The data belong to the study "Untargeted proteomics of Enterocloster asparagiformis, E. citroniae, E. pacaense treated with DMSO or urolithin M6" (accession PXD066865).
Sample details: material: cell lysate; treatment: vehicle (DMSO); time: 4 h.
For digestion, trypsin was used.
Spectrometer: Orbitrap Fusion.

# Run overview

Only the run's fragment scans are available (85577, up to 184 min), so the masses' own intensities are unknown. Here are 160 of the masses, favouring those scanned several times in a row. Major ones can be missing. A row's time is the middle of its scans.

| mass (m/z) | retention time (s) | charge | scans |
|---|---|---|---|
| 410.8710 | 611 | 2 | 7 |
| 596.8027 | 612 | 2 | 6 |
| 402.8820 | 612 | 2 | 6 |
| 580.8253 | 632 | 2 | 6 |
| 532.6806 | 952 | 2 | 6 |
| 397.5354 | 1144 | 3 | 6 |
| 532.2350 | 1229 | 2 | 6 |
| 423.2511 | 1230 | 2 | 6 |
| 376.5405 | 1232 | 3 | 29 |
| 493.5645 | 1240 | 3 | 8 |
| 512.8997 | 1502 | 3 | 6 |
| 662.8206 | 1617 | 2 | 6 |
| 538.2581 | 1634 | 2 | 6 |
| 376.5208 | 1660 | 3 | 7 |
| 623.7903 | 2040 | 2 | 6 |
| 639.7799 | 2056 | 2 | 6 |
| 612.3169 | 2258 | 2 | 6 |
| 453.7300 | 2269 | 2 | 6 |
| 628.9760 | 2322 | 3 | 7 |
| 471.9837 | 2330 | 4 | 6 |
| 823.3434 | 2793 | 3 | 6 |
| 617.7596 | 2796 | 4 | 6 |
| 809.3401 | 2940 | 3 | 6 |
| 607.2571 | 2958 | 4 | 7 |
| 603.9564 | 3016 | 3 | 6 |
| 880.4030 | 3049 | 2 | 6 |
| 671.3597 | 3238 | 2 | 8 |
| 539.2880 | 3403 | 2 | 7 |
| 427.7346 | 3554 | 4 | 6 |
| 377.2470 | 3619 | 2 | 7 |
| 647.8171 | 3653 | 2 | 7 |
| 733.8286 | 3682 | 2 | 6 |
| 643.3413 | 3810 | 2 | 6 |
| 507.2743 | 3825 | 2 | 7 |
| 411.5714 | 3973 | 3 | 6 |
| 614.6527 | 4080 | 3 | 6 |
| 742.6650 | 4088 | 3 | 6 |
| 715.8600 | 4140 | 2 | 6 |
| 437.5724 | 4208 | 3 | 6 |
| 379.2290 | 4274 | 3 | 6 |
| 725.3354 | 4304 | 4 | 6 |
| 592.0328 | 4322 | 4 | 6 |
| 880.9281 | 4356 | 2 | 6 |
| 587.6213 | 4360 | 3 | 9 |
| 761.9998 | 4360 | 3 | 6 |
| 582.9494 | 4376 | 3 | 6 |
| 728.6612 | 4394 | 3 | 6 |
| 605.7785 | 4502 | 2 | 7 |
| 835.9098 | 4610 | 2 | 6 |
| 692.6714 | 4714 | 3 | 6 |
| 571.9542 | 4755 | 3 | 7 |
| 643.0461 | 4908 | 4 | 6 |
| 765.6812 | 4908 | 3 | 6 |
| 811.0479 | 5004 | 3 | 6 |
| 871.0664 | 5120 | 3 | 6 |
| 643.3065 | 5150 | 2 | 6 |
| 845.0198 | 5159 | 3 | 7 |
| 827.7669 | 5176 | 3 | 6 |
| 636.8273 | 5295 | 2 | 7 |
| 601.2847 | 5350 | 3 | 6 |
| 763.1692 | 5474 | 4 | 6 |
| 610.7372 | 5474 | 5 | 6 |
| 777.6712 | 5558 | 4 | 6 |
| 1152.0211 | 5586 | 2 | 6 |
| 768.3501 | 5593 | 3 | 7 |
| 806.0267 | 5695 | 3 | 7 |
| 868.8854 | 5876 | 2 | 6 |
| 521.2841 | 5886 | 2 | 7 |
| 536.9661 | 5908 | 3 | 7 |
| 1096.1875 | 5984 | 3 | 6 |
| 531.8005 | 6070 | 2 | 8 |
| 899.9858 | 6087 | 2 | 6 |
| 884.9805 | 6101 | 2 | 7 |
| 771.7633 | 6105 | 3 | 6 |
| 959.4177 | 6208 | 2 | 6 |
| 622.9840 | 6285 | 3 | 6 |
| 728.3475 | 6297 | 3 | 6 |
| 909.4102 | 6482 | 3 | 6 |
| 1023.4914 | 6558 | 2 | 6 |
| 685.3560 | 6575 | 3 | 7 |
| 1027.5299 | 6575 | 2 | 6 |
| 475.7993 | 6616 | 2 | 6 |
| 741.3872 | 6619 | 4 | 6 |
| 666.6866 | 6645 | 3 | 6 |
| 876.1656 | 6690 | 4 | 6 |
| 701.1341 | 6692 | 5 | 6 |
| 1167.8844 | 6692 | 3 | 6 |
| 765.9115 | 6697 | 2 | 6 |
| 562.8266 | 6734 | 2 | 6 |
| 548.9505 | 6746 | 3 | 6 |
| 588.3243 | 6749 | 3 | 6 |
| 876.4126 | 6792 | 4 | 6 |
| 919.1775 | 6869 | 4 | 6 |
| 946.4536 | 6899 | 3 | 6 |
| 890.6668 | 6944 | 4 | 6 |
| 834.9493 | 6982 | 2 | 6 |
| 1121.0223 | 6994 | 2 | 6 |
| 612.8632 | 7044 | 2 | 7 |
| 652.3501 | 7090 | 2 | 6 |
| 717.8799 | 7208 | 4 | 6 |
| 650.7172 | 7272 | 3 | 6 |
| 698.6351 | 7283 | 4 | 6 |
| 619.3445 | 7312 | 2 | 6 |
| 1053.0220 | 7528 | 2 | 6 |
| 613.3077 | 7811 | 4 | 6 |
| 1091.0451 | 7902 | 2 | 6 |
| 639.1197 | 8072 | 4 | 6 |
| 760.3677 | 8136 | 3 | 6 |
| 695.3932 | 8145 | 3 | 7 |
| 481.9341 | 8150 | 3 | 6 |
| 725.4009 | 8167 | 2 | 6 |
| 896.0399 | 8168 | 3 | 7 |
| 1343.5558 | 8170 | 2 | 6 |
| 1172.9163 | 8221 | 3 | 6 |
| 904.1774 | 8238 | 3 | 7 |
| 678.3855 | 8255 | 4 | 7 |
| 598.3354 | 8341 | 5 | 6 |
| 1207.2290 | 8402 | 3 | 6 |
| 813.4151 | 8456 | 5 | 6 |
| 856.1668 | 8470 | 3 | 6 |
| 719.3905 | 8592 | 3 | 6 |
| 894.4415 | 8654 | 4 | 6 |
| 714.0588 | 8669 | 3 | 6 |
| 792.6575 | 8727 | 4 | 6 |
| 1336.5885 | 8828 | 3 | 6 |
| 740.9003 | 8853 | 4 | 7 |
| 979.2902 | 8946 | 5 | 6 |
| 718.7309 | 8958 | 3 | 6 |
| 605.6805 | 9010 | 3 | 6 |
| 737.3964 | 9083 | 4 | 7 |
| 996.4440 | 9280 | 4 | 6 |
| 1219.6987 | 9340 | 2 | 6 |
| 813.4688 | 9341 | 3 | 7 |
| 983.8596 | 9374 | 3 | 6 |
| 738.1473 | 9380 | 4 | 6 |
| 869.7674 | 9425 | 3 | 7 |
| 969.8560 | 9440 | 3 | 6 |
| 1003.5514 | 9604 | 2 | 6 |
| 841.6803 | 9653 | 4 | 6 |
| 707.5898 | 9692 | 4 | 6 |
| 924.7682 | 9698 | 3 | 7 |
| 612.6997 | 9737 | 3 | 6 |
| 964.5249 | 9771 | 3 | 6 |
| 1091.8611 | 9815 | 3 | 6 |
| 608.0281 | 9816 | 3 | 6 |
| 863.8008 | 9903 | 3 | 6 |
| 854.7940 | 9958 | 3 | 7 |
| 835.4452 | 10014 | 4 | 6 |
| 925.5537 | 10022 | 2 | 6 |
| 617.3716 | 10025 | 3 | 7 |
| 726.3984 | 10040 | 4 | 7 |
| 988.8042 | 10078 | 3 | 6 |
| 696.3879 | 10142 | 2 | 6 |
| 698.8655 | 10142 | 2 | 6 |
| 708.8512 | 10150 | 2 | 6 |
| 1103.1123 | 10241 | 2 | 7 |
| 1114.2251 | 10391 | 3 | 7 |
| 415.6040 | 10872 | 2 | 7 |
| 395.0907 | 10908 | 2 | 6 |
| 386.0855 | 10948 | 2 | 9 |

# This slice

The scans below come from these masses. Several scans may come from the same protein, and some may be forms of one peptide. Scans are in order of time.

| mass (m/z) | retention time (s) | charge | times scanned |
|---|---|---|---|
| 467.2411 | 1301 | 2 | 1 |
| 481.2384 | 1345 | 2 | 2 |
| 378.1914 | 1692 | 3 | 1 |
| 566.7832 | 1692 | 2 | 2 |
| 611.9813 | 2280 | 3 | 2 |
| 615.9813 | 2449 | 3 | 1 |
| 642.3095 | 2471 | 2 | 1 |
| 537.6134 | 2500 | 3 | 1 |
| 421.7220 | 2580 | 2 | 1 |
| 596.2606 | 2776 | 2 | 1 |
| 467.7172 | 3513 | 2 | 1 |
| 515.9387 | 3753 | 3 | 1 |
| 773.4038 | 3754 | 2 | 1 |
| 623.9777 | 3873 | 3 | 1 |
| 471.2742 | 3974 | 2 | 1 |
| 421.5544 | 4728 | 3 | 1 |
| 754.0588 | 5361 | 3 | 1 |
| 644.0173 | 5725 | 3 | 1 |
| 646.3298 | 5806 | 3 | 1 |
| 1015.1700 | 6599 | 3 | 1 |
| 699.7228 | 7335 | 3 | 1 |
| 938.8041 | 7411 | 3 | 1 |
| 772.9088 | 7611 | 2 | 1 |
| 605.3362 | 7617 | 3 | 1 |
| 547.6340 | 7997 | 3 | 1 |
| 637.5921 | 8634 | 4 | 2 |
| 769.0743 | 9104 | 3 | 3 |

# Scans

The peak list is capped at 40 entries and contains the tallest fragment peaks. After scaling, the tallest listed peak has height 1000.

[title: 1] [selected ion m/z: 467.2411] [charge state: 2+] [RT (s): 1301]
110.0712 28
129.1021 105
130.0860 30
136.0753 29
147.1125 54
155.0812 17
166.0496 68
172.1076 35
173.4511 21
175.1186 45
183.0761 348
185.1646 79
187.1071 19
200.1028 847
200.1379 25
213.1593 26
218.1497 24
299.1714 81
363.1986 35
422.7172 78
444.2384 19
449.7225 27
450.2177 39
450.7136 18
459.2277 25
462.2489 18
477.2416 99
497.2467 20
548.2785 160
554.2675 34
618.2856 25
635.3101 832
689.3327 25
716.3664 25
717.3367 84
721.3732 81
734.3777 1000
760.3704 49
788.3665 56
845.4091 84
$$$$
Suggested sequence: AQVSANSTR (prob. 99%)
Explained peaks: 172.1076 [a2]; 175.1186 [y1]; 183.0761 [b2-NH3]; 187.1071 [int VS]; 200.1028 [b2]; 299.1714 [b3]; 363.1986 [y3]; 422.7172 [y8-H2O^2+]; 459.2277 [y4-H2O]; 477.2416 [y4]; 548.2785 [y5]; 618.2856 [y6-NH3]; 635.3101 [y6]; 716.3664 [y7-H2O]; 734.3777 [y7]; 845.4091 [y8-NH3]

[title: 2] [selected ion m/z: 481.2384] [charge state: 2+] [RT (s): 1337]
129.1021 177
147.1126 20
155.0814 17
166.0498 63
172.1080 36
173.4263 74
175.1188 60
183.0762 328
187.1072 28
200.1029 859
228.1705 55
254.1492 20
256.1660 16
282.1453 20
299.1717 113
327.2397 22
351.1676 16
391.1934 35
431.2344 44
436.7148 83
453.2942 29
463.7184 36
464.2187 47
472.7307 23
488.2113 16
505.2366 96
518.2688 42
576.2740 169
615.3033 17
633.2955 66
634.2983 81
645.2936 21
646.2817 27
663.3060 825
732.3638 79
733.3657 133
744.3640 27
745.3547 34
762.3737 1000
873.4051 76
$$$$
Suggested sequence: AQVSANSER (prob. 99%)
Explained peaks: 172.1080 [a2]; 175.1188 [y1]; 183.0762 [b2-NH3]; 187.1072 [int VS]; 200.1029 [b2]; 282.1453 [b3-NH3]; 299.1717 [b3]; 391.1934 [y3]; 436.7148 [y8-H2O^2+]; 488.2113 [y4-NH3]; 505.2366 [y4]; 576.2740 [y5]; 645.2936 [y6-H2O]; 646.2817 [y6-NH3]; 663.3060 [y6]; 744.3640 [y7-H2O]; 745.3547 [y7-NH3]; 762.3737 [y7]; 873.4051 [y8-NH3]

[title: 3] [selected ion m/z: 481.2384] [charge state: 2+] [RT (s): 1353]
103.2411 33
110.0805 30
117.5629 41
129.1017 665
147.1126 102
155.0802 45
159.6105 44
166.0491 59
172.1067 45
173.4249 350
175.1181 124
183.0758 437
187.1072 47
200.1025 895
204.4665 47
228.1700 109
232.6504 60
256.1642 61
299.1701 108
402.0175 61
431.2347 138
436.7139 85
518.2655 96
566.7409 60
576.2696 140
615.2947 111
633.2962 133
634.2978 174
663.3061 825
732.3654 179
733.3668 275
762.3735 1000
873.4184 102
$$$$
The same precursor as scan 2 and at about the same time. Recurring here: that scan's b2, b3, y1, y5, y6 and y7.
Suggested sequence: AQVSANSER (prob. 98%)
Explained peaks: 172.1067 [a2]; 175.1181 [y1]; 183.0758 [b2-NH3]; 187.1072 [int VS]; 200.1025 [b2]; 299.1701 [b3]; 436.7139 [y8-H2O^2+]; 576.2696 [y5]; 663.3061 [y6]; 762.3735 [y7]

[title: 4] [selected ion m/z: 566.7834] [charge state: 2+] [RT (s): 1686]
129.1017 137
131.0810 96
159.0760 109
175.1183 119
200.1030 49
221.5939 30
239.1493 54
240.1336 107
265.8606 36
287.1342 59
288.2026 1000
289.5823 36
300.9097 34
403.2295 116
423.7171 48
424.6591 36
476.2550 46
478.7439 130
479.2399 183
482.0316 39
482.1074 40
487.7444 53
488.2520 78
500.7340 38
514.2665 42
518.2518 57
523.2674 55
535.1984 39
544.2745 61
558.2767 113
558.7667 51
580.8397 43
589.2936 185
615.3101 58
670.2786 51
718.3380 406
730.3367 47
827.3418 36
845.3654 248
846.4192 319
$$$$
Suggested sequence: SAQKEADDLR (prob. 99%)
Explained peaks: 131.0810 [a2]; 159.0760 [b2]; 175.1183 [y1]; 200.1030 [int AQ]; 287.1342 [b3]; 288.2026 [y2]; 403.2295 [y3]; 423.7171 [y7^2+]; 478.7439 [y8-H2O^2+]; 479.2399 [y8-NH3^2+]; 487.7444 [y8^2+]; 514.2665 [y9-H2O^2+]; 518.2518 [y4]; 523.2674 [y9^2+]; 544.2745 [b5]; 558.2767 [p-NH3^2+]; 589.2936 [y5]; 615.3101 [b6]; 718.3380 [y6]; 730.3367 [b7]; 827.3418 [b8-H2O]; 845.3654 [b8]; 846.4192 [y7]

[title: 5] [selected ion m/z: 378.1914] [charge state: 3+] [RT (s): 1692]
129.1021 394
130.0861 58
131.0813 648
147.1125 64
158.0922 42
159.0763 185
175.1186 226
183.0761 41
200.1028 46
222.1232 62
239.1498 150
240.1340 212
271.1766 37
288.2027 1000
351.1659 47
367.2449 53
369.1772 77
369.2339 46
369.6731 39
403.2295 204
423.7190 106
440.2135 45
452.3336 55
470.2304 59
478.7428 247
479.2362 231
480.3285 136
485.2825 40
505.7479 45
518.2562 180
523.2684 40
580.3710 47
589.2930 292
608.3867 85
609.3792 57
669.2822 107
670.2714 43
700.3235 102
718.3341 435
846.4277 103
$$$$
Same neutral mass as scan 4, in a different charge state and at about the same time. Shared peaks include scan 4's y2, y3, y4, y5, y6, y7, y7^2+ and y9^2+.
Suggested sequence: SAQKEADDLR (prob. 99%)
Explained peaks: 131.0813 [a2]; 158.0922 [y1-NH3]; 159.0763 [b2]; 175.1186 [y1]; 200.1028 [int AQ]; 271.1766 [y2-NH3]; 288.2027 [y2]; 403.2295 [y3]; 423.7190 [y7^2+]; 478.7428 [y8-H2O^2+]; 479.2362 [y8-NH3^2+]; 518.2562 [y4]; 523.2684 [y9^2+]; 589.2930 [y5]; 700.3235 [y6-H2O]; 718.3341 [y6]; 846.4277 [y7]

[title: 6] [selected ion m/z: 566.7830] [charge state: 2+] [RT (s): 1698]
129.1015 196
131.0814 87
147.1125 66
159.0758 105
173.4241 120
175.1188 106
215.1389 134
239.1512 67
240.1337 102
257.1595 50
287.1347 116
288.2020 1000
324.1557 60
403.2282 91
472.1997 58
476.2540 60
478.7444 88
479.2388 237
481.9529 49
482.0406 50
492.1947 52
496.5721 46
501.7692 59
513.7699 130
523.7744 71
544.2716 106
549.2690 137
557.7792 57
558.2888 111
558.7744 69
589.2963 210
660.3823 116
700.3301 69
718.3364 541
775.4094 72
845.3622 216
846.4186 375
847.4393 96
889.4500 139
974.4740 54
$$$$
Same precursor as scan 4 and at about the same time. Recurring here: that scan's b3, b5, b8, y1, y2, y3, y5 and y6.
Suggested sequence: SAQKEADDLR (prob. 99%)
Explained peaks: 131.0814 [a2]; 159.0758 [b2]; 175.1188 [y1]; 257.1595 [int QK]; 287.1347 [b3]; 288.2020 [y2]; 403.2282 [y3]; 478.7444 [y8-H2O^2+]; 479.2388 [y8-NH3^2+]; 544.2716 [b5]; 557.7792 [p-H2O^2+]; 589.2963 [y5]; 700.3301 [y6-H2O]; 718.3364 [y6]; 845.3622 [b8]

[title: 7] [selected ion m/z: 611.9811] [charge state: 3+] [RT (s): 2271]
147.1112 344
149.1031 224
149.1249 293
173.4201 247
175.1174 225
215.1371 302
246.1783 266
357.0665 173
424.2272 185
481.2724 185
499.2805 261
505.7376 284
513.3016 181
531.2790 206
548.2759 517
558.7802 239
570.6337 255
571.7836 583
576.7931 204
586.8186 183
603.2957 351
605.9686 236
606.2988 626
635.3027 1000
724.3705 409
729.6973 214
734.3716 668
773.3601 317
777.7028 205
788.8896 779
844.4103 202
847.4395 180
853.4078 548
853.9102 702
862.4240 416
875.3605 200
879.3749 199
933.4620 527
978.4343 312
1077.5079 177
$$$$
Compared with scan 1, the neutral mass is about 900.45 Da heavier. Recurring here: scan 1's y1, y5, y6 and y7.
Suggested sequence: KEEAESVKAQVSANSTR (prob. 99%)
Explained peaks: 175.1174 [y1]; 531.2790 [y10^2+]; 548.2759 [y5]; 605.9686 [p-H2O^3+]; 606.2988 [p-NH3^3+]; 635.3027 [y6]; 724.3705 [y14^2+]; 734.3716 [y7]; 773.3601 [b7]; 788.8896 [y15^2+]; 844.4103 [y8-H2O]; 853.4078 [y16^2+]; 853.9102 [y16^2+ isotope]; 862.4240 [y8]; 933.4620 [y9]

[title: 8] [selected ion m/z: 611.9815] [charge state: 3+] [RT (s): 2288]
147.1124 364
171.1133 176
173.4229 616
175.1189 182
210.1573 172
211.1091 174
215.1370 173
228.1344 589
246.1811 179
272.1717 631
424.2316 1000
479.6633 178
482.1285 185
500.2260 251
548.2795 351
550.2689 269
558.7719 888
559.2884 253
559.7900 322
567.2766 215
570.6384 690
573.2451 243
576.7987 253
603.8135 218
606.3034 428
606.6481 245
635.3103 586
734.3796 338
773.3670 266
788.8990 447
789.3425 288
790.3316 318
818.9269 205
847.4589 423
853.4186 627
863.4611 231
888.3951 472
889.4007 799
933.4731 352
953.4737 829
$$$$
The same precursor as scan 7 and at about the same time. The peaks in common include scan 7's b7, y1, y5, y6, y7, y9, y15^2+ and y16^2+.
Suggested sequence: KEEAESVKAQVSANSTR (prob. 99%)
Explained peaks: 175.1189 [y1]; 548.2795 [y5]; 606.3034 [p-NH3^3+]; 635.3103 [y6]; 734.3796 [y7]; 773.3670 [b7]; 788.8990 [y15^2+]; 853.4186 [y16^2+]; 933.4731 [y9]

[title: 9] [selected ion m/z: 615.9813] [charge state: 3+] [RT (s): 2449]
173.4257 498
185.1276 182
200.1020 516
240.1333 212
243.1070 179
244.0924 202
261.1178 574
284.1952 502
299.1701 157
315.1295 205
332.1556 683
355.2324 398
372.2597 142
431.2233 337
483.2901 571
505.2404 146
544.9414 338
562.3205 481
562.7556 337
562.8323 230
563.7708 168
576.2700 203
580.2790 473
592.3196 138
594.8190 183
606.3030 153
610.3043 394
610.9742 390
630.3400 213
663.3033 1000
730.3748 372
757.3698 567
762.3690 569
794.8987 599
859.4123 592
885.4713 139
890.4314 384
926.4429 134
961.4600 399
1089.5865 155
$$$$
Compared with scan 2, this peptide measures about 884.46 Da heavier. Shared peaks include that scan's y4, y5, y6 and y7.
Suggested sequence: KEEAEAVKAQVSANSER (prob. 99%)
Explained peaks: 200.1020 [int AQ]; 240.1333 [b2-H2O]; 299.1701 [int AQV]; 332.1556 [y6^2+]; 505.2404 [y4]; 576.2700 [y5]; 592.3196 [b11^2+]; 594.8190 [y11^2+]; 610.3043 [p-NH3^3+]; 630.3400 [y12^2+]; 663.3033 [y6]; 730.3748 [y14^2+]; 757.3698 [b7]; 762.3690 [y7]; 794.8987 [y15^2+]; 859.4123 [y16^2+]; 885.4713 [b8]; 890.4314 [y8]; 961.4600 [y9]

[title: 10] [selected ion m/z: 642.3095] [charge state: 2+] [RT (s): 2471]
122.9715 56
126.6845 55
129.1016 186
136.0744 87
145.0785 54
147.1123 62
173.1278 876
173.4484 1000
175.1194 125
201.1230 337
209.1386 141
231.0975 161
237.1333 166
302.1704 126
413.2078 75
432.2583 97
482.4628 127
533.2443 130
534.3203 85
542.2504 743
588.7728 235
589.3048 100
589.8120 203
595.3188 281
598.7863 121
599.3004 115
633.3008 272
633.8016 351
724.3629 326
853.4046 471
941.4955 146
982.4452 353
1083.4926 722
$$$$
Suggested sequence: SLTEEEYKER (prob. 99%)
Explained peaks: 136.0744 [imm. Y]; 173.1278 [a2]; 175.1194 [y1]; 201.1230 [b2]; 231.0975 [int TE]; 302.1704 [b3]; 432.2583 [y3]; 533.2443 [y8-H2O^2+]; 542.2504 [y8^2+]; 595.3188 [y4]; 598.7863 [y9^2+]; 633.3008 [p-H2O^2+]; 633.8016 [p-H2O^2+ isotope]; 724.3629 [y5]; 853.4046 [y6]; 982.4452 [y7]; 1083.4926 [y8]

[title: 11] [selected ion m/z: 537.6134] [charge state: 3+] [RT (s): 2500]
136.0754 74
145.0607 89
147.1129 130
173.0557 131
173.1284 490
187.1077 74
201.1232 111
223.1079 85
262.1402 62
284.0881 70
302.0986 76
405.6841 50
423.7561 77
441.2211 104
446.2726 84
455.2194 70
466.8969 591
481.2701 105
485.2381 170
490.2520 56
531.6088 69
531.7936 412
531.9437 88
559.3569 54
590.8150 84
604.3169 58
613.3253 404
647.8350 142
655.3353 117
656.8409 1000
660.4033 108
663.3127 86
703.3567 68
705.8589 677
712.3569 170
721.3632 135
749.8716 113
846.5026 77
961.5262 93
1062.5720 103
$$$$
Suggested sequence: SLTEEEYKEQVKK (prob. 65%)
Explained peaks: 136.0754 [imm. Y]; 147.1129 [y1]; 173.1284 [a2]; 201.1232 [b2]; 531.6088 [p-H2O^3+]; 531.9437 [p-NH3^3+]; 590.8150 [y9^2+]; 655.3353 [y10^2+]; 705.8589 [y11^2+]

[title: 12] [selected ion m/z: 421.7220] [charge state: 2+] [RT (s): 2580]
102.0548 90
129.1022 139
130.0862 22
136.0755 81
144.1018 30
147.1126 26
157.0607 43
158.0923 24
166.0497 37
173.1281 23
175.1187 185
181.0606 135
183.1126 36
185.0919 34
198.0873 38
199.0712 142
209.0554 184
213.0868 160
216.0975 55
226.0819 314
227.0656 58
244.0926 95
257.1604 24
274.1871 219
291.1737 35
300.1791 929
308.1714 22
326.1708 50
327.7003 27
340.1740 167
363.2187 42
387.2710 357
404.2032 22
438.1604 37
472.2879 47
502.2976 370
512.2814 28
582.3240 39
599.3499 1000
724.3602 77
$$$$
Suggested sequence: ENPDIVR (prob. 99%)
Explained peaks: 102.0548 [a1]; 158.0923 [y1-NH3]; 175.1187 [y1]; 185.0919 [int PD-CO]; 213.0868 [int PD]; 216.0975 [a2]; 226.0819 [b2-H2O]; 227.0656 [b2-NH3]; 244.0926 [b2]; 257.1604 [y2-NH3]; 274.1871 [y2]; 291.1737 [y5-H2O^2+]; 300.1791 [y5^2+]; 326.1708 [int PDI]; 387.2710 [y3]; 438.1604 [b4-H2O]; 502.2976 [y4]; 582.3240 [y5-NH3]; 599.3499 [y5]

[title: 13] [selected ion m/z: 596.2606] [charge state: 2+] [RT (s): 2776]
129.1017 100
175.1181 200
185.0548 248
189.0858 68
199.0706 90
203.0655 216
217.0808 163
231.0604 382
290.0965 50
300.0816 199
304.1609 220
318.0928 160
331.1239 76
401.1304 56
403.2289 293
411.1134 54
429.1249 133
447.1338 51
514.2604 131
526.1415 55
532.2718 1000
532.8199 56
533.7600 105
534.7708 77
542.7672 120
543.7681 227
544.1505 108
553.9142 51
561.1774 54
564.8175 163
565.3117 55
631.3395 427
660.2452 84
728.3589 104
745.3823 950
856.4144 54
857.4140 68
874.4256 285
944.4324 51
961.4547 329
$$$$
Suggested sequence: DDSENVEVER (prob. 99%)
Explained peaks: 175.1181 [y1]; 189.0858 [int SE-CO]; 199.0706 [int SE-H2O]; 203.0655 [a2]; 217.0808 [int SE]; 231.0604 [b2]; 290.0965 [a3]; 300.0816 [b3-H2O]; 304.1609 [y2]; 318.0928 [b3]; 331.1239 [int SEN]; 403.2289 [y3]; 429.1249 [b4-H2O]; 447.1338 [b4]; 514.2604 [y4-H2O]; 532.2718 [y4]; 544.1505 [b5-NH3]; 561.1774 [b5]; 631.3395 [y5]; 660.2452 [b6]; 728.3589 [y6-NH3]; 745.3823 [y6]; 856.4144 [y7-H2O]; 874.4256 [y7]; 944.4324 [y8-NH3]; 961.4547 [y8]

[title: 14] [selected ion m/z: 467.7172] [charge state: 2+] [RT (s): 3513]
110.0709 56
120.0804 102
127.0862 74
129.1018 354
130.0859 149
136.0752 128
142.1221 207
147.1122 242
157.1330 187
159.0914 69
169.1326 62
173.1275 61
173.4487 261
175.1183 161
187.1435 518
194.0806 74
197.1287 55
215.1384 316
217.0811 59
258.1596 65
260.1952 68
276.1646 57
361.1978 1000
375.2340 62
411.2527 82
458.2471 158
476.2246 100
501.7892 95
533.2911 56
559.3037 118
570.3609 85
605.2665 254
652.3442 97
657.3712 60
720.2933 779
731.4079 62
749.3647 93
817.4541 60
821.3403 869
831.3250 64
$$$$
Suggested sequence: ITDEDWR (prob. 99%)
Explained peaks: 159.0914 [imm. W]; 175.1183 [y1]; 187.1435 [a2]; 197.1287 [b2-H2O]; 215.1384 [b2]; 217.0811 [int TD]; 361.1978 [y2]; 476.2246 [y3]; 605.2665 [y4]; 720.2933 [y5]; 821.3403 [y6]

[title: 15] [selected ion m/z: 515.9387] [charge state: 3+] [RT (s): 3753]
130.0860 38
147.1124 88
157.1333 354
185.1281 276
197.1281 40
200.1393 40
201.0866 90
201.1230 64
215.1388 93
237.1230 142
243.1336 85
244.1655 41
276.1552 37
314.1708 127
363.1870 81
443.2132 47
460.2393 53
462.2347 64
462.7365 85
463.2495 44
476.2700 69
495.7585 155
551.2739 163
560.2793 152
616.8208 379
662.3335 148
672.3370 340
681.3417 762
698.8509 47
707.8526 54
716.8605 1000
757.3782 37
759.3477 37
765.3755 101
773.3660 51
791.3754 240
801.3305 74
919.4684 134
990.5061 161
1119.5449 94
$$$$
Suggested sequence: LAELEAKEGELSEK (prob. 99%)
Explained peaks: 130.0860 [y1-NH3]; 147.1124 [y1]; 157.1333 [a2]; 185.1281 [b2]; 200.1393 [int AK]; 201.0866 [int AE]; 201.1230 [int LS]; 215.1388 [int EL-CO]; 243.1336 [int EL]; 276.1552 [y2]; 314.1708 [b3]; 363.1870 [y3]; 443.2132 [int AELE]; 460.2393 [y8^2+]; 462.7365 [b9-NH3^2+]; 476.2700 [y4]; 495.7585 [y9^2+]; 551.2739 [y10-H2O^2+]; 560.2793 [y10^2+]; 616.8208 [y11^2+]; 662.3335 [y6]; 672.3370 [y12-H2O^2+]; 681.3417 [y12^2+]; 707.8526 [y13-H2O^2+]; 716.8605 [y13^2+]; 773.3660 [y7-H2O]; 791.3754 [y7]; 919.4684 [y8]; 990.5061 [y9]; 1119.5449 [y10]

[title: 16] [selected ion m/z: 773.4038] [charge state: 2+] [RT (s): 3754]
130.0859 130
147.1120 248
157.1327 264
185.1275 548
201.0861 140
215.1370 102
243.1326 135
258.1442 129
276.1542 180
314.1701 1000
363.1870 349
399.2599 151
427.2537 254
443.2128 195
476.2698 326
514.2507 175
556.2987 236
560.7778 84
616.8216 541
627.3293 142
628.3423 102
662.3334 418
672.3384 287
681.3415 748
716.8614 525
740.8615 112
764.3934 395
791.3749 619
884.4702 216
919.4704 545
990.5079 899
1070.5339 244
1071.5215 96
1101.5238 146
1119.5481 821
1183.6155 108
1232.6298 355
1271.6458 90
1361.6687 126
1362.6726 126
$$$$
Same neutral mass as scan 15, in a different charge state and at about the same time. The peaks in common include scan 15's y6, y7, y8, y9, y10, y11^2+, y12^2+ and y13^2+.
Suggested sequence: LAELEAKEGELSEK (prob. 99%)
Explained peaks: 130.0859 [y1-NH3]; 147.1120 [y1]; 157.1327 [a2]; 185.1275 [b2]; 201.0861 [int AE]; 215.1370 [int EL-CO]; 243.1326 [int EL]; 258.1442 [y2-H2O]; 276.1542 [y2]; 314.1701 [b3]; 363.1870 [y3]; 399.2599 [a4]; 427.2537 [b4]; 443.2128 [int AELE]; 476.2698 [y4]; 556.2987 [b5]; 616.8216 [y11^2+]; 627.3293 [b6]; 662.3334 [y6]; 672.3384 [y12-H2O^2+]; 681.3415 [y12^2+]; 716.8614 [y13^2+]; 764.3934 [p-H2O^2+]; 791.3749 [y7]; 884.4702 [b8]; 919.4704 [y8]; 990.5079 [y9]; 1070.5339 [b10]; 1119.5481 [y10]; 1183.6155 [b11]; 1232.6298 [y11]; 1361.6687 [y12]; 1362.6726 [y12 isotope]

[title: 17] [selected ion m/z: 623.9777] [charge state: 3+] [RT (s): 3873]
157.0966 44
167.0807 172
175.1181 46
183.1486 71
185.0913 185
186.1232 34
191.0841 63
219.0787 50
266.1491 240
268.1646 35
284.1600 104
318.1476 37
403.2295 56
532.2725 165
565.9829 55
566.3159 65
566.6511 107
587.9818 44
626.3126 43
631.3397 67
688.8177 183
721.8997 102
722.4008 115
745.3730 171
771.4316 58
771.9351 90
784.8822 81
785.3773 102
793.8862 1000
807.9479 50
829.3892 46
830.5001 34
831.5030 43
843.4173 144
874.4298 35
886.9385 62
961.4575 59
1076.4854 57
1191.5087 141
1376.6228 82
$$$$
Against scan 13, this peptide measures about 678.40 Da heavier. Shared peaks include that scan's y1, y3, y4, y5, y7 and y8.
Suggested sequence: PSVPIGKDDSENVEVER (prob. 99%)
Explained peaks: 157.0966 [a2]; 167.0807 [b2-H2O]; 175.1181 [y1]; 185.0913 [b2]; 186.1232 [int GK]; 266.1491 [b3-H2O]; 268.1646 [int PIG]; 284.1600 [b3]; 403.2295 [y3]; 532.2725 [y4]; 626.3126 [int PIGKDD]; 631.3397 [y5]; 688.8177 [y12^2+]; 784.8822 [y14-H2O^2+]; 785.3773 [y14-NH3^2+]; 793.8862 [y14^2+]; 843.4173 [y15^2+]; 874.4298 [y7]; 886.9385 [y16^2+]; 961.4575 [y8]; 1076.4854 [y9]; 1191.5087 [y10]; 1376.6228 [y12]

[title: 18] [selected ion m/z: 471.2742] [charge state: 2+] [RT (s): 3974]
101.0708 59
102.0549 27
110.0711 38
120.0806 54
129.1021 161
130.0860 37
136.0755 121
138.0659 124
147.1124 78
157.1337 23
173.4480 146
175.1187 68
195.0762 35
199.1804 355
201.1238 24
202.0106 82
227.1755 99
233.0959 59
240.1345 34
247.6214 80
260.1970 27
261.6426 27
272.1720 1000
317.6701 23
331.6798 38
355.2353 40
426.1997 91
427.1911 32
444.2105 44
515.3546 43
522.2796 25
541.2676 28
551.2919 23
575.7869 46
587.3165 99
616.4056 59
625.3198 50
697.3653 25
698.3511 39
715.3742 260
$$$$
Suggested sequence: LIQSLDPR (prob. 95%)
Explained peaks: 101.0708 [imm. Q]; 175.1187 [y1]; 199.1804 [a2]; 201.1238 [int SL]; 227.1755 [b2]; 272.1720 [y2]; 355.2353 [b3]; 444.2105 [int QSLD]; 587.3165 [y5]; 697.3653 [y6-H2O]; 698.3511 [y6-NH3]; 715.3742 [y6]

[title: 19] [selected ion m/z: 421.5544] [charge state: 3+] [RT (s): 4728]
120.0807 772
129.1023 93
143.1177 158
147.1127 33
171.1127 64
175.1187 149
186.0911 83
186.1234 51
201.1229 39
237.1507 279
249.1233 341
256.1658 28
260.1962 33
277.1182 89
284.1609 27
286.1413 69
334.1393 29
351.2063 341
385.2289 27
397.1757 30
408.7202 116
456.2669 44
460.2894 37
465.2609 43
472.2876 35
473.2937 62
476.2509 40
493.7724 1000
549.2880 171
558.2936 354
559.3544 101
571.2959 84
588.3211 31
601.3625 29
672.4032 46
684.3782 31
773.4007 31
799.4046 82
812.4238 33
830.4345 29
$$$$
Suggested sequence: FEGIDLDAARR (prob. 99%)
Explained peaks: 120.0807 [imm. F]; 143.1177 [int GI-CO]; 171.1127 [int GI]; 175.1187 [y1]; 237.1507 [y4^2+]; 249.1233 [a2]; 277.1182 [b2]; 286.1413 [int GID]; 334.1393 [b3]; 351.2063 [y6^2+]; 385.2289 [y3-NH3]; 408.7202 [y7^2+]; 456.2669 [y4-NH3]; 465.2609 [y8^2+]; 473.2937 [y4]; 493.7724 [y9^2+]; 549.2880 [y10-H2O^2+]; 558.2936 [y10^2+]; 571.2959 [y5-NH3]; 588.3211 [y5]; 684.3782 [y6-NH3]; 799.4046 [y7-NH3]

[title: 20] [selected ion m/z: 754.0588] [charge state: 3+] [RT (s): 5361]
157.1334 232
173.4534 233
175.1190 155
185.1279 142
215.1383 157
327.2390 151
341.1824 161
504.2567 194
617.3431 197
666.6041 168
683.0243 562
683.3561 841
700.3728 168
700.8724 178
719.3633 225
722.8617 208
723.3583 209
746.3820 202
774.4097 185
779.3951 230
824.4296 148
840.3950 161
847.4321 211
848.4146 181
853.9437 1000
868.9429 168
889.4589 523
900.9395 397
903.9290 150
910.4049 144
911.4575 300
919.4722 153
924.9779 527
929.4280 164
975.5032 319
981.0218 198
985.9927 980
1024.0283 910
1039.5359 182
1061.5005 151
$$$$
Suggested sequence: VNPTAAPNDIEKVHHYLWR (prob. 90%)
Explained peaks: 175.1190 [y1]; 341.1824 [int PTAA]; 683.0243 [y17^3+]; 683.3561 [y17^3+ isotope]; 774.4097 [y5]; 853.9437 [y13^2+]; 889.4589 [y14^2+]; 911.4575 [y6]; 924.9779 [y15^2+]; 975.5032 [y16^2+]; 1024.0283 [y17^2+]

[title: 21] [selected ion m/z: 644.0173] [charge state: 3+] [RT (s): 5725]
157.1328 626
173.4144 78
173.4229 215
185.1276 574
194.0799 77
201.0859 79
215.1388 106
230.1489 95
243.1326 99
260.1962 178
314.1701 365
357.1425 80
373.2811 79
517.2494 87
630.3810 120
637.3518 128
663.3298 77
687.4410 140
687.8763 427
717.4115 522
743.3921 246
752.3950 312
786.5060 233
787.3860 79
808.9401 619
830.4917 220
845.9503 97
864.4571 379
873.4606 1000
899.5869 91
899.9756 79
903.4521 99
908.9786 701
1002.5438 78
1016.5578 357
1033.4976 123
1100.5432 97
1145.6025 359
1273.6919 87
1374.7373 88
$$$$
Suggested sequence: LAELETKEGELSEQILK (prob. 99%)
Explained peaks: 157.1328 [a2]; 185.1276 [b2]; 201.0859 [int AE]; 215.1388 [int EL-CO]; 230.1489 [int TK]; 243.1326 [int EL]; 260.1962 [y2]; 314.1701 [b3]; 373.2811 [y3]; 630.3810 [y5]; 637.3518 [y11^2+]; 687.8763 [y12^2+]; 717.4115 [y6]; 743.3921 [y13-H2O^2+]; 752.3950 [y13^2+]; 808.9401 [y14^2+]; 830.4917 [y7]; 864.4571 [y15-H2O^2+]; 873.4606 [y15^2+]; 899.9756 [y16-H2O^2+]; 908.9786 [y16^2+]; 1016.5578 [y9]; 1100.5432 [b10]; 1145.6025 [y10]; 1273.6919 [y11]; 1374.7373 [y12]
Looks chimeric with: LKEQYQNEIVDALIKK/3 at m/z 644.70, with 687.4410 [y6]; 786.5060 [y7]; 899.5869 [y8]; 1033.4976 [b8]

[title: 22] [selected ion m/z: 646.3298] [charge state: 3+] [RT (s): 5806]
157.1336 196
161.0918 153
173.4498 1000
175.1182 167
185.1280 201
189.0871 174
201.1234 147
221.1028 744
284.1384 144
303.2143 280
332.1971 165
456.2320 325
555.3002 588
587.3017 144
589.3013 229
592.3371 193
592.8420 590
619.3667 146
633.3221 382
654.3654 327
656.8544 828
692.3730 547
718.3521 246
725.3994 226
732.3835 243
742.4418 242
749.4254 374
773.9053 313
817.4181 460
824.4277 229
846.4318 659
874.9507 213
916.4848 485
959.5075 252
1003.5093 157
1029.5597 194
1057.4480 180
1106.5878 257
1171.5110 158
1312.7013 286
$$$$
Suggested sequence: TSTTYAPWIVVEGNDKR (prob. 99%)
Explained peaks: 161.0918 [a2]; 175.1182 [y1]; 189.0871 [b2]; 303.2143 [y2]; 589.3013 [y5]; 656.8544 [y11^2+]; 692.3730 [y12^2+]; 718.3521 [y6]; 773.9053 [y13^2+]; 817.4181 [y7]; 824.4277 [y14^2+]; 874.9507 [y15^2+]; 916.4848 [y8]; 1029.5597 [y9]; 1312.7013 [y11]

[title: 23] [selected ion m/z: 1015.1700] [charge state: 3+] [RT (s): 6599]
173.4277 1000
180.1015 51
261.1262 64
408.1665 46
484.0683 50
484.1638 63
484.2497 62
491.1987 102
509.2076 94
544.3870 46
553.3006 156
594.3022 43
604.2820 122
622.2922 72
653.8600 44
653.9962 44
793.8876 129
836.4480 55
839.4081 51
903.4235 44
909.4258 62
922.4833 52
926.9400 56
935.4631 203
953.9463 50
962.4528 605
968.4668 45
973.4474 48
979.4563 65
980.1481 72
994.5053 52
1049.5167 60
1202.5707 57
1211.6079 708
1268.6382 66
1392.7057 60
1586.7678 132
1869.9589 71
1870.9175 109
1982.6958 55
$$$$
Suggested sequence: IM(ox)M(ox)TIPNIIDPSVPIGKDDSENVEVER (prob. 90%)
Explained peaks: 261.1262 [b2]; 408.1665 [b3]; 491.1987 [b4-H2O]; 509.2076 [b4]; 553.3006 [int PNIID]; 594.3022 [a5]; 604.2820 [b5-H2O]; 622.2922 [b5]; 793.8876 [y14^2+]; 926.9400 [y17-NH3^2+]; 935.4631 [y17^2+]; 1049.5167 [y19^2+]; 1211.6079 [y22^2+]; 1586.7678 [y14]

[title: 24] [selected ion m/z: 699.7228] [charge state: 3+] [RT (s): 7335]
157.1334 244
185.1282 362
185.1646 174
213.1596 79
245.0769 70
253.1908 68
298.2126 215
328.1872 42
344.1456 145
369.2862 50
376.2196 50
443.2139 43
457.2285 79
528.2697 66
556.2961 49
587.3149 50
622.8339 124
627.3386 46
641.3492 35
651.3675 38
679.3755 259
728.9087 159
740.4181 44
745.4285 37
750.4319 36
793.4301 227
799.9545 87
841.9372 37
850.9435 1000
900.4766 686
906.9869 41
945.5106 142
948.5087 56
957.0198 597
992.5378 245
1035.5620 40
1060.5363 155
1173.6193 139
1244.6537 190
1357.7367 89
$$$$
Suggested sequence: LALVDEVIALDAENRVTQK (prob. 99%)
Explained peaks: 157.1334 [a2]; 185.1282 [b2]; 185.1646 [int LV-CO]; 213.1596 [int LV]; 245.0769 [int DE]; 298.2126 [b3]; 328.1872 [int LVD]; 344.1456 [int VDE]; 376.2196 [y3]; 443.2139 [int VDEV]; 457.2285 [int LVDE]; 587.3149 [y10^2+]; 622.8339 [y11^2+]; 641.3492 [b6]; 679.3755 [y12^2+]; 728.9087 [y13^2+]; 740.4181 [b7]; 745.4285 [y6]; 793.4301 [y14^2+]; 841.9372 [y15-H2O^2+]; 850.9435 [y15^2+]; 900.4766 [y16^2+]; 945.5106 [y8]; 948.5087 [y17-NH3^2+]; 957.0198 [y17^2+]; 992.5378 [y18^2+]; 1060.5363 [y9]; 1173.6193 [y10]; 1244.6537 [y11]; 1357.7367 [y12]

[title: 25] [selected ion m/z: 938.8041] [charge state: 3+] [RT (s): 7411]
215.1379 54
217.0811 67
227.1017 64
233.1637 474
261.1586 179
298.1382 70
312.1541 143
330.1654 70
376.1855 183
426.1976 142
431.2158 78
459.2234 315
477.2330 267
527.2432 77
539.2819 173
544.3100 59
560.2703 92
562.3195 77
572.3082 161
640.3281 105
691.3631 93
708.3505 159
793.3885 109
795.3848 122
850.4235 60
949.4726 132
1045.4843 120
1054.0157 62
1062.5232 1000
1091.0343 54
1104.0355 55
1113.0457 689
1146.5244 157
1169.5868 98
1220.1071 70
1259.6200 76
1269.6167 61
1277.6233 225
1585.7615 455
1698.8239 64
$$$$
Suggested sequence: FIDTITPEAQLPQTLTSYSPC[+58.0055]FRK (prob. 90%)
Explained peaks: 215.1379 [int TI]; 217.0811 [int DT]; 227.1017 [int PE]; 233.1637 [a2]; 261.1586 [b2]; 298.1382 [int PEA]; 312.1541 [int IDT-H2O]; 330.1654 [int IDT]; 376.1855 [b3]; 426.1976 [int PEAQ]; 431.2158 [int DTIT]; 459.2234 [b4-H2O]; 477.2330 [b4]; 539.2819 [int PEAQL]; 572.3082 [b5-H2O]; 691.3631 [b6]; 708.3505 [y5]; 793.3885 [y13^2+]; 795.3848 [y6]; 949.4726 [y16^2+]; 1045.4843 [y8]; 1054.0157 [y18-NH3^2+]; 1062.5232 [y18^2+]; 1104.0355 [y19-H2O^2+]; 1113.0457 [y19^2+]; 1146.5244 [y9]; 1169.5868 [y20^2+]; 1220.1071 [y21^2+]; 1277.6233 [y22^2+]; 1585.7615 [y13]

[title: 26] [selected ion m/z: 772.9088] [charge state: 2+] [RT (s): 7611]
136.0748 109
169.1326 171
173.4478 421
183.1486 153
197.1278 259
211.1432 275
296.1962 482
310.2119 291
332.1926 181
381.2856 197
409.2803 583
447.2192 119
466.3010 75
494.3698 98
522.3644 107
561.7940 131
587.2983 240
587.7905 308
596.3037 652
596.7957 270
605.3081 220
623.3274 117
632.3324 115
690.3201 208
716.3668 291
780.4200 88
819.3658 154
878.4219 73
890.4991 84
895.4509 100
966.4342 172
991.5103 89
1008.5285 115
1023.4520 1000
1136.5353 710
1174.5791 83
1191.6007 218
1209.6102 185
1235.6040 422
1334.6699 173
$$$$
Suggested sequence: IPVVIGFEGWDAGGK (prob. 99%)
Explained peaks: 169.1326 [int PV-CO]; 183.1486 [a2]; 197.1278 [int PV]; 211.1432 [b2]; 296.1962 [int PVV]; 310.2119 [b3]; 332.1926 [y4]; 381.2856 [a4]; 409.2803 [b4]; 447.2192 [y5]; 466.3010 [int PVVIG]; 494.3698 [a5]; 522.3644 [b5]; 690.3201 [y7]; 716.3668 [y14^2+]; 819.3658 [y8]; 966.4342 [y9]; 1023.4520 [y10]; 1136.5353 [y11]; 1235.6040 [y12]; 1334.6699 [y13]

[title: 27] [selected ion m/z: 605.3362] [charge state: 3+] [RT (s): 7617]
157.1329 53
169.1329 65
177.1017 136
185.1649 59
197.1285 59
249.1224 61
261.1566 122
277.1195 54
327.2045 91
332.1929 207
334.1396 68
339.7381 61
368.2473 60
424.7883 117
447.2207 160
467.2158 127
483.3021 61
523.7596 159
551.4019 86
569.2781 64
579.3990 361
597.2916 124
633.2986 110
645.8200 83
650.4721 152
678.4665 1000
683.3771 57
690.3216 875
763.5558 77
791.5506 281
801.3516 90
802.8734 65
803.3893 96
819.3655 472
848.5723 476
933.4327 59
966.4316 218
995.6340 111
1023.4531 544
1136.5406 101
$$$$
Compared with scan 26, the neutral mass is about 269.18 Da heavier. The peaks in common include that scan's y4, y5, y7, y8, y9, y10 and y11. Moved by the same mass: scan 26's b3 to 579.3990 (b5 here), b4 to 678.4665 (b6 here), b5 to 791.5506 (b7 here).
Suggested sequence: LRIPVVIGFEGWDAGGK (prob. 99%)
Explained peaks: 169.1329 [int PV-CO]; 197.1285 [int PV]; 249.1224 [int FE-CO]; 261.1566 [y3]; 277.1195 [int FE]; 332.1929 [y4]; 334.1396 [int GFE]; 339.7381 [b6^2+]; 424.7883 [b8^2+]; 447.2207 [y5]; 551.4019 [a5]; 579.3990 [b5]; 633.2986 [y6]; 650.4721 [a6]; 678.4665 [b6]; 690.3216 [y7]; 763.5558 [a7]; 791.5506 [b7]; 801.3516 [y8-H2O]; 819.3655 [y8]; 848.5723 [b8]; 966.4316 [y9]; 995.6340 [b9]; 1023.4531 [y10]; 1136.5406 [y11]

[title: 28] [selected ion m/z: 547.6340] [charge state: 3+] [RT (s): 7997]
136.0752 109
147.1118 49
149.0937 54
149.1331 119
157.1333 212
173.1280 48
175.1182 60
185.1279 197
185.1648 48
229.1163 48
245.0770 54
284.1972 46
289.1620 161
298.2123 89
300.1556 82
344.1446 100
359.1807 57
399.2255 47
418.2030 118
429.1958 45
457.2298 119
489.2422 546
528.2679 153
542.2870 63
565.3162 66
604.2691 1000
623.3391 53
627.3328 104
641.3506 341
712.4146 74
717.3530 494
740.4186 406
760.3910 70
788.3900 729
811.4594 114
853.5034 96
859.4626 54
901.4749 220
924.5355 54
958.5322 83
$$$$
Against scan 24, the neutral mass is about 456.27 Da lighter. Shared peaks include scan 24's b2, b3, b6 and b7. Shifted by that mass, divided by the ion's charge: that scan's y6 to 289.1620 (y2 here), y8 to 489.2422 (y4 here), y9 to 604.2691 (y5 here), y10 to 717.3530 (y6 here), y10^2+ to 359.1807 (y6^2+ here).
Suggested sequence: LALVDEVIALDAENR (prob. 99%)
Explained peaks: 157.1333 [a2]; 175.1182 [y1]; 185.1279 [b2]; 229.1163 [int EV]; 245.0770 [int DE]; 284.1972 [int ALV]; 289.1620 [y2]; 298.2123 [b3]; 300.1556 [int ALD]; 344.1446 [int VDE]; 359.1807 [y6^2+]; 399.2255 [int ALVD]; 418.2030 [y3]; 429.1958 [int LDAE]; 457.2298 [int LVDE]; 489.2422 [y4]; 604.2691 [y5]; 623.3391 [b6-H2O]; 641.3506 [b6]; 717.3530 [y6]; 740.4186 [b7]; 788.3900 [y7]; 853.5034 [b8]; 901.4749 [y8]; 924.5355 [b9]

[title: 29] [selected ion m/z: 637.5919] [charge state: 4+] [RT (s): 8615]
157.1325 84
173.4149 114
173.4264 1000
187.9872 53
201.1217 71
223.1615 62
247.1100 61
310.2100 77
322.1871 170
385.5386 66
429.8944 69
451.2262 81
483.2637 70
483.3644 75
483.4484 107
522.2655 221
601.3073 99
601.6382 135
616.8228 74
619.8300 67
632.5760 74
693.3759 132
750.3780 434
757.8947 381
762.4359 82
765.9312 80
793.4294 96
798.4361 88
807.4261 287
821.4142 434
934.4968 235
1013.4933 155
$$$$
Suggested sequence: NKFQDSKLPLVDEVIALDAEFR (prob. 90%)
Explained peaks: 310.2100 [int PLV]; 322.1871 [y2]; 451.2262 [y3]; 522.2655 [y4]; 693.3759 [b12^2+]; 750.3780 [y6]; 757.8947 [b13^2+]; 807.4261 [b14^2+]; 821.4142 [y7]; 934.4968 [y8]

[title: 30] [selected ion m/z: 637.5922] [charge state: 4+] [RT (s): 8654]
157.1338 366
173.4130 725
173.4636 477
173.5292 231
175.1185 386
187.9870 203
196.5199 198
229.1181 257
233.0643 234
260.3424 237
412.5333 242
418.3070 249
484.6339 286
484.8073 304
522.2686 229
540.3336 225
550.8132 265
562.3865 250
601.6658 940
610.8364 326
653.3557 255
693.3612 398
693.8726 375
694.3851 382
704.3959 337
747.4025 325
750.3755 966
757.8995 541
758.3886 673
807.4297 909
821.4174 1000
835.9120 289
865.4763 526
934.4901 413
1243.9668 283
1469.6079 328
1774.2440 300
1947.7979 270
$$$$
The same precursor as scan 29. The peaks in common include that scan's b12^2+, b13^2+, b14^2+, y4, y6, y7 and y8.
Suggested sequence: NKFQDSKLPLVDEVIALDAEFR (prob. 90%)
Explained peaks: 175.1185 [y1]; 522.2686 [y4]; 693.3612 [b12^2+]; 750.3755 [y6]; 757.8995 [b13^2+]; 807.4297 [b14^2+]; 821.4174 [y7]; 934.4901 [y8]

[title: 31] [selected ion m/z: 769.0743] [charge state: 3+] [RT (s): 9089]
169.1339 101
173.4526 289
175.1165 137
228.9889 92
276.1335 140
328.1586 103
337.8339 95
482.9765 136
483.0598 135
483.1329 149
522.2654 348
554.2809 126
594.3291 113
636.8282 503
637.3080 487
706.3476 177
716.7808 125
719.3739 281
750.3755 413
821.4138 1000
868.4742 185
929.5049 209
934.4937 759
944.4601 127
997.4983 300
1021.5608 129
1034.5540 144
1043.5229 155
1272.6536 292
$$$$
Against scan 29, this peptide measures about 242.14 Da lighter. Shared peaks include scan 29's y4, y6, y7 and y8. Moved by the same mass, divided by the ion's charge: that scan's b13^2+ to 636.8282 (b11^2+ here).
Suggested sequence: FQDSKLPLVDEVIALDAEFR (prob. 90%)
Explained peaks: 175.1165 [y1]; 276.1335 [b2]; 522.2654 [y4]; 554.2809 [int PLVDE]; 636.8282 [b11^2+]; 719.3739 [b6]; 750.3755 [y6]; 821.4138 [y7]; 929.5049 [b8]; 934.4937 [y8]; 1272.6536 [b11]

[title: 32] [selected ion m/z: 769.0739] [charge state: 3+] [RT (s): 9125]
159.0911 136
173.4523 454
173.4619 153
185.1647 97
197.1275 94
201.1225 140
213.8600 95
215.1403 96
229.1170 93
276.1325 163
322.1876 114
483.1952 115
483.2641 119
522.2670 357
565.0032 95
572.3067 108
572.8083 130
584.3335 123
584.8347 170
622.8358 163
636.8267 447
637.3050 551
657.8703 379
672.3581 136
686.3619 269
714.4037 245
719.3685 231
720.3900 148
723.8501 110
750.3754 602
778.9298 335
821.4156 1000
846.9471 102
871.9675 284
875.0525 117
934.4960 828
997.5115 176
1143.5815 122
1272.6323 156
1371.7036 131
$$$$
Same precursor as scan 31. Recurring here: scan 31's b2, b6, b11, b11^2+, y4, y6, y7 and y8.
Suggested sequence: FQDSKLPLVDEVIALDAEFR (prob. 99%)
Explained peaks: 201.1225 [int EV-CO]; 229.1170 [int EV]; 276.1325 [b2]; 322.1876 [y2]; 522.2670 [y4]; 572.3067 [b10^2+]; 572.8083 [y10-H2O^2+]; 636.8267 [b11^2+]; 637.3050 [y5]; 686.3619 [b12^2+]; 719.3685 [b6]; 750.3754 [y6]; 821.4156 [y7]; 934.4960 [y8]; 1272.6323 [b11]; 1371.7036 [b12]

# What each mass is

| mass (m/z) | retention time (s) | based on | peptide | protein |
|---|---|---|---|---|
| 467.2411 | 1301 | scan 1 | AQVSANSTR | a variant or close relative of Serine--tRNA ligase (A0ABV2G5U5) |
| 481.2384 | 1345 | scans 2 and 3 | AQVSANSER | Serine--tRNA ligase (A0ABV2G5U5) |
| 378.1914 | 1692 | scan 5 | SAQKEADDLR | Serine--tRNA ligase (A0ABV2G5U5) |
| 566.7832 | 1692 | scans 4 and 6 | SAQKEADDLR | Serine--tRNA ligase (A0ABV2G5U5) |
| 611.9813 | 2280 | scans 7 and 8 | KEEAESVKAQVSANSTR | a variant or close relative of Serine--tRNA ligase (A0ABV2G5U5) |
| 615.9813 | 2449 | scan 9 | KEEAEAVKAQVSANSER | Serine--tRNA ligase (A0ABV2G5U5) |
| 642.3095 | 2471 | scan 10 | SLTEEEYKER | a variant or close relative of pap |
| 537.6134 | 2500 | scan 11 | SLTEEEYKEQVKK (uncertain) | pap, if the peptide is right |
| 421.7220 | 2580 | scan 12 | ENPDIVR | Serine--tRNA ligase (A0ABV2G5U5) |
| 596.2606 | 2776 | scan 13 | DDSENVEVER | Serine--tRNA ligase (A0ABV2G5U5) |
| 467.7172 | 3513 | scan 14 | ITDEDWR | pap |
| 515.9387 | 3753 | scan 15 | LAELEAKEGELSEK | a variant or close relative of Serine--tRNA ligase (A0ABV2G5U5) |
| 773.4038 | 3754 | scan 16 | LAELEAKEGELSEK | a variant or close relative of Serine--tRNA ligase (A0ABV2G5U5) |
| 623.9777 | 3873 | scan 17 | PSVPIGKDDSENVEVER | Serine--tRNA ligase (A0ABV2G5U5) |
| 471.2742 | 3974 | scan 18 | LIQSLDPR | pap |
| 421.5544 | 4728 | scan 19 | FEGIDLDAARR | a variant or close relative of Serine--tRNA ligase (A0ABV2G5U5) |
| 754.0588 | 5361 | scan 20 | VNPTAAPNDIEKVHHYLWR | pap |
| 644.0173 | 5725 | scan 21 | LAELETKEGELSEQILK | Serine--tRNA ligase (A0ABV2G5U5) |
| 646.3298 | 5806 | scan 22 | TSTTYAPWIVVEGNDKR | pap |
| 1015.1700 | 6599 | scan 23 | IM(ox)M(ox)TIPNIIDPSVPIGKDDSENVEVER | Serine--tRNA ligase (A0ABV2G5U5) |
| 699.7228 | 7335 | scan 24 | LALVDEVIALDAENRVTQK | a variant or close relative of Serine--tRNA ligase (A0ABV2G5U5) |
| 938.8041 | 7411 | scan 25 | FIDTITPEAQLPQTLTSYSPC[+58.0055]FRK | a variant or close relative of Serine--tRNA ligase (A0ABV2G5U5) |
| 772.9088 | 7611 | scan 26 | IPVVIGFEGWDAGGK | pap |
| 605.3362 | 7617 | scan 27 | LRIPVVIGFEGWDAGGK | pap |
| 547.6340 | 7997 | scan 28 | LALVDEVIALDAENR | a variant or close relative of Serine--tRNA ligase (A0ABV2G5U5) |
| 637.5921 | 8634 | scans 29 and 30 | NKFQDSKLPLVDEVIALDAEFR | Serine--tRNA ligase (A0ABV2G5U5) |
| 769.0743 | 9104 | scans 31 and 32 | FQDSKLPLVDEVIALDAEFR | Serine--tRNA ligase (A0ABV2G5U5) |

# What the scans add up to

- Scans 1, 2, 3, 4, 5, 6, 7, 8, 9, 12, 13, 15, 16, 17, 19, 21, 23, 24, 25, 28, 29, 30, 31 and 32: 17 peptides of Serine--tRNA ligase (ABID13_005269, A0ABV2G5U5, Enterocloster citroniae) or of its close relatives.
- Scans 10, 14, 18, 20, 22, 26 and 27: 7 peptides of Polyphosphate:AMP phosphotransferase (pap, A0ABV1DF90, Enterocloster hominis) or of its close relatives. Scan 11 may belong here too.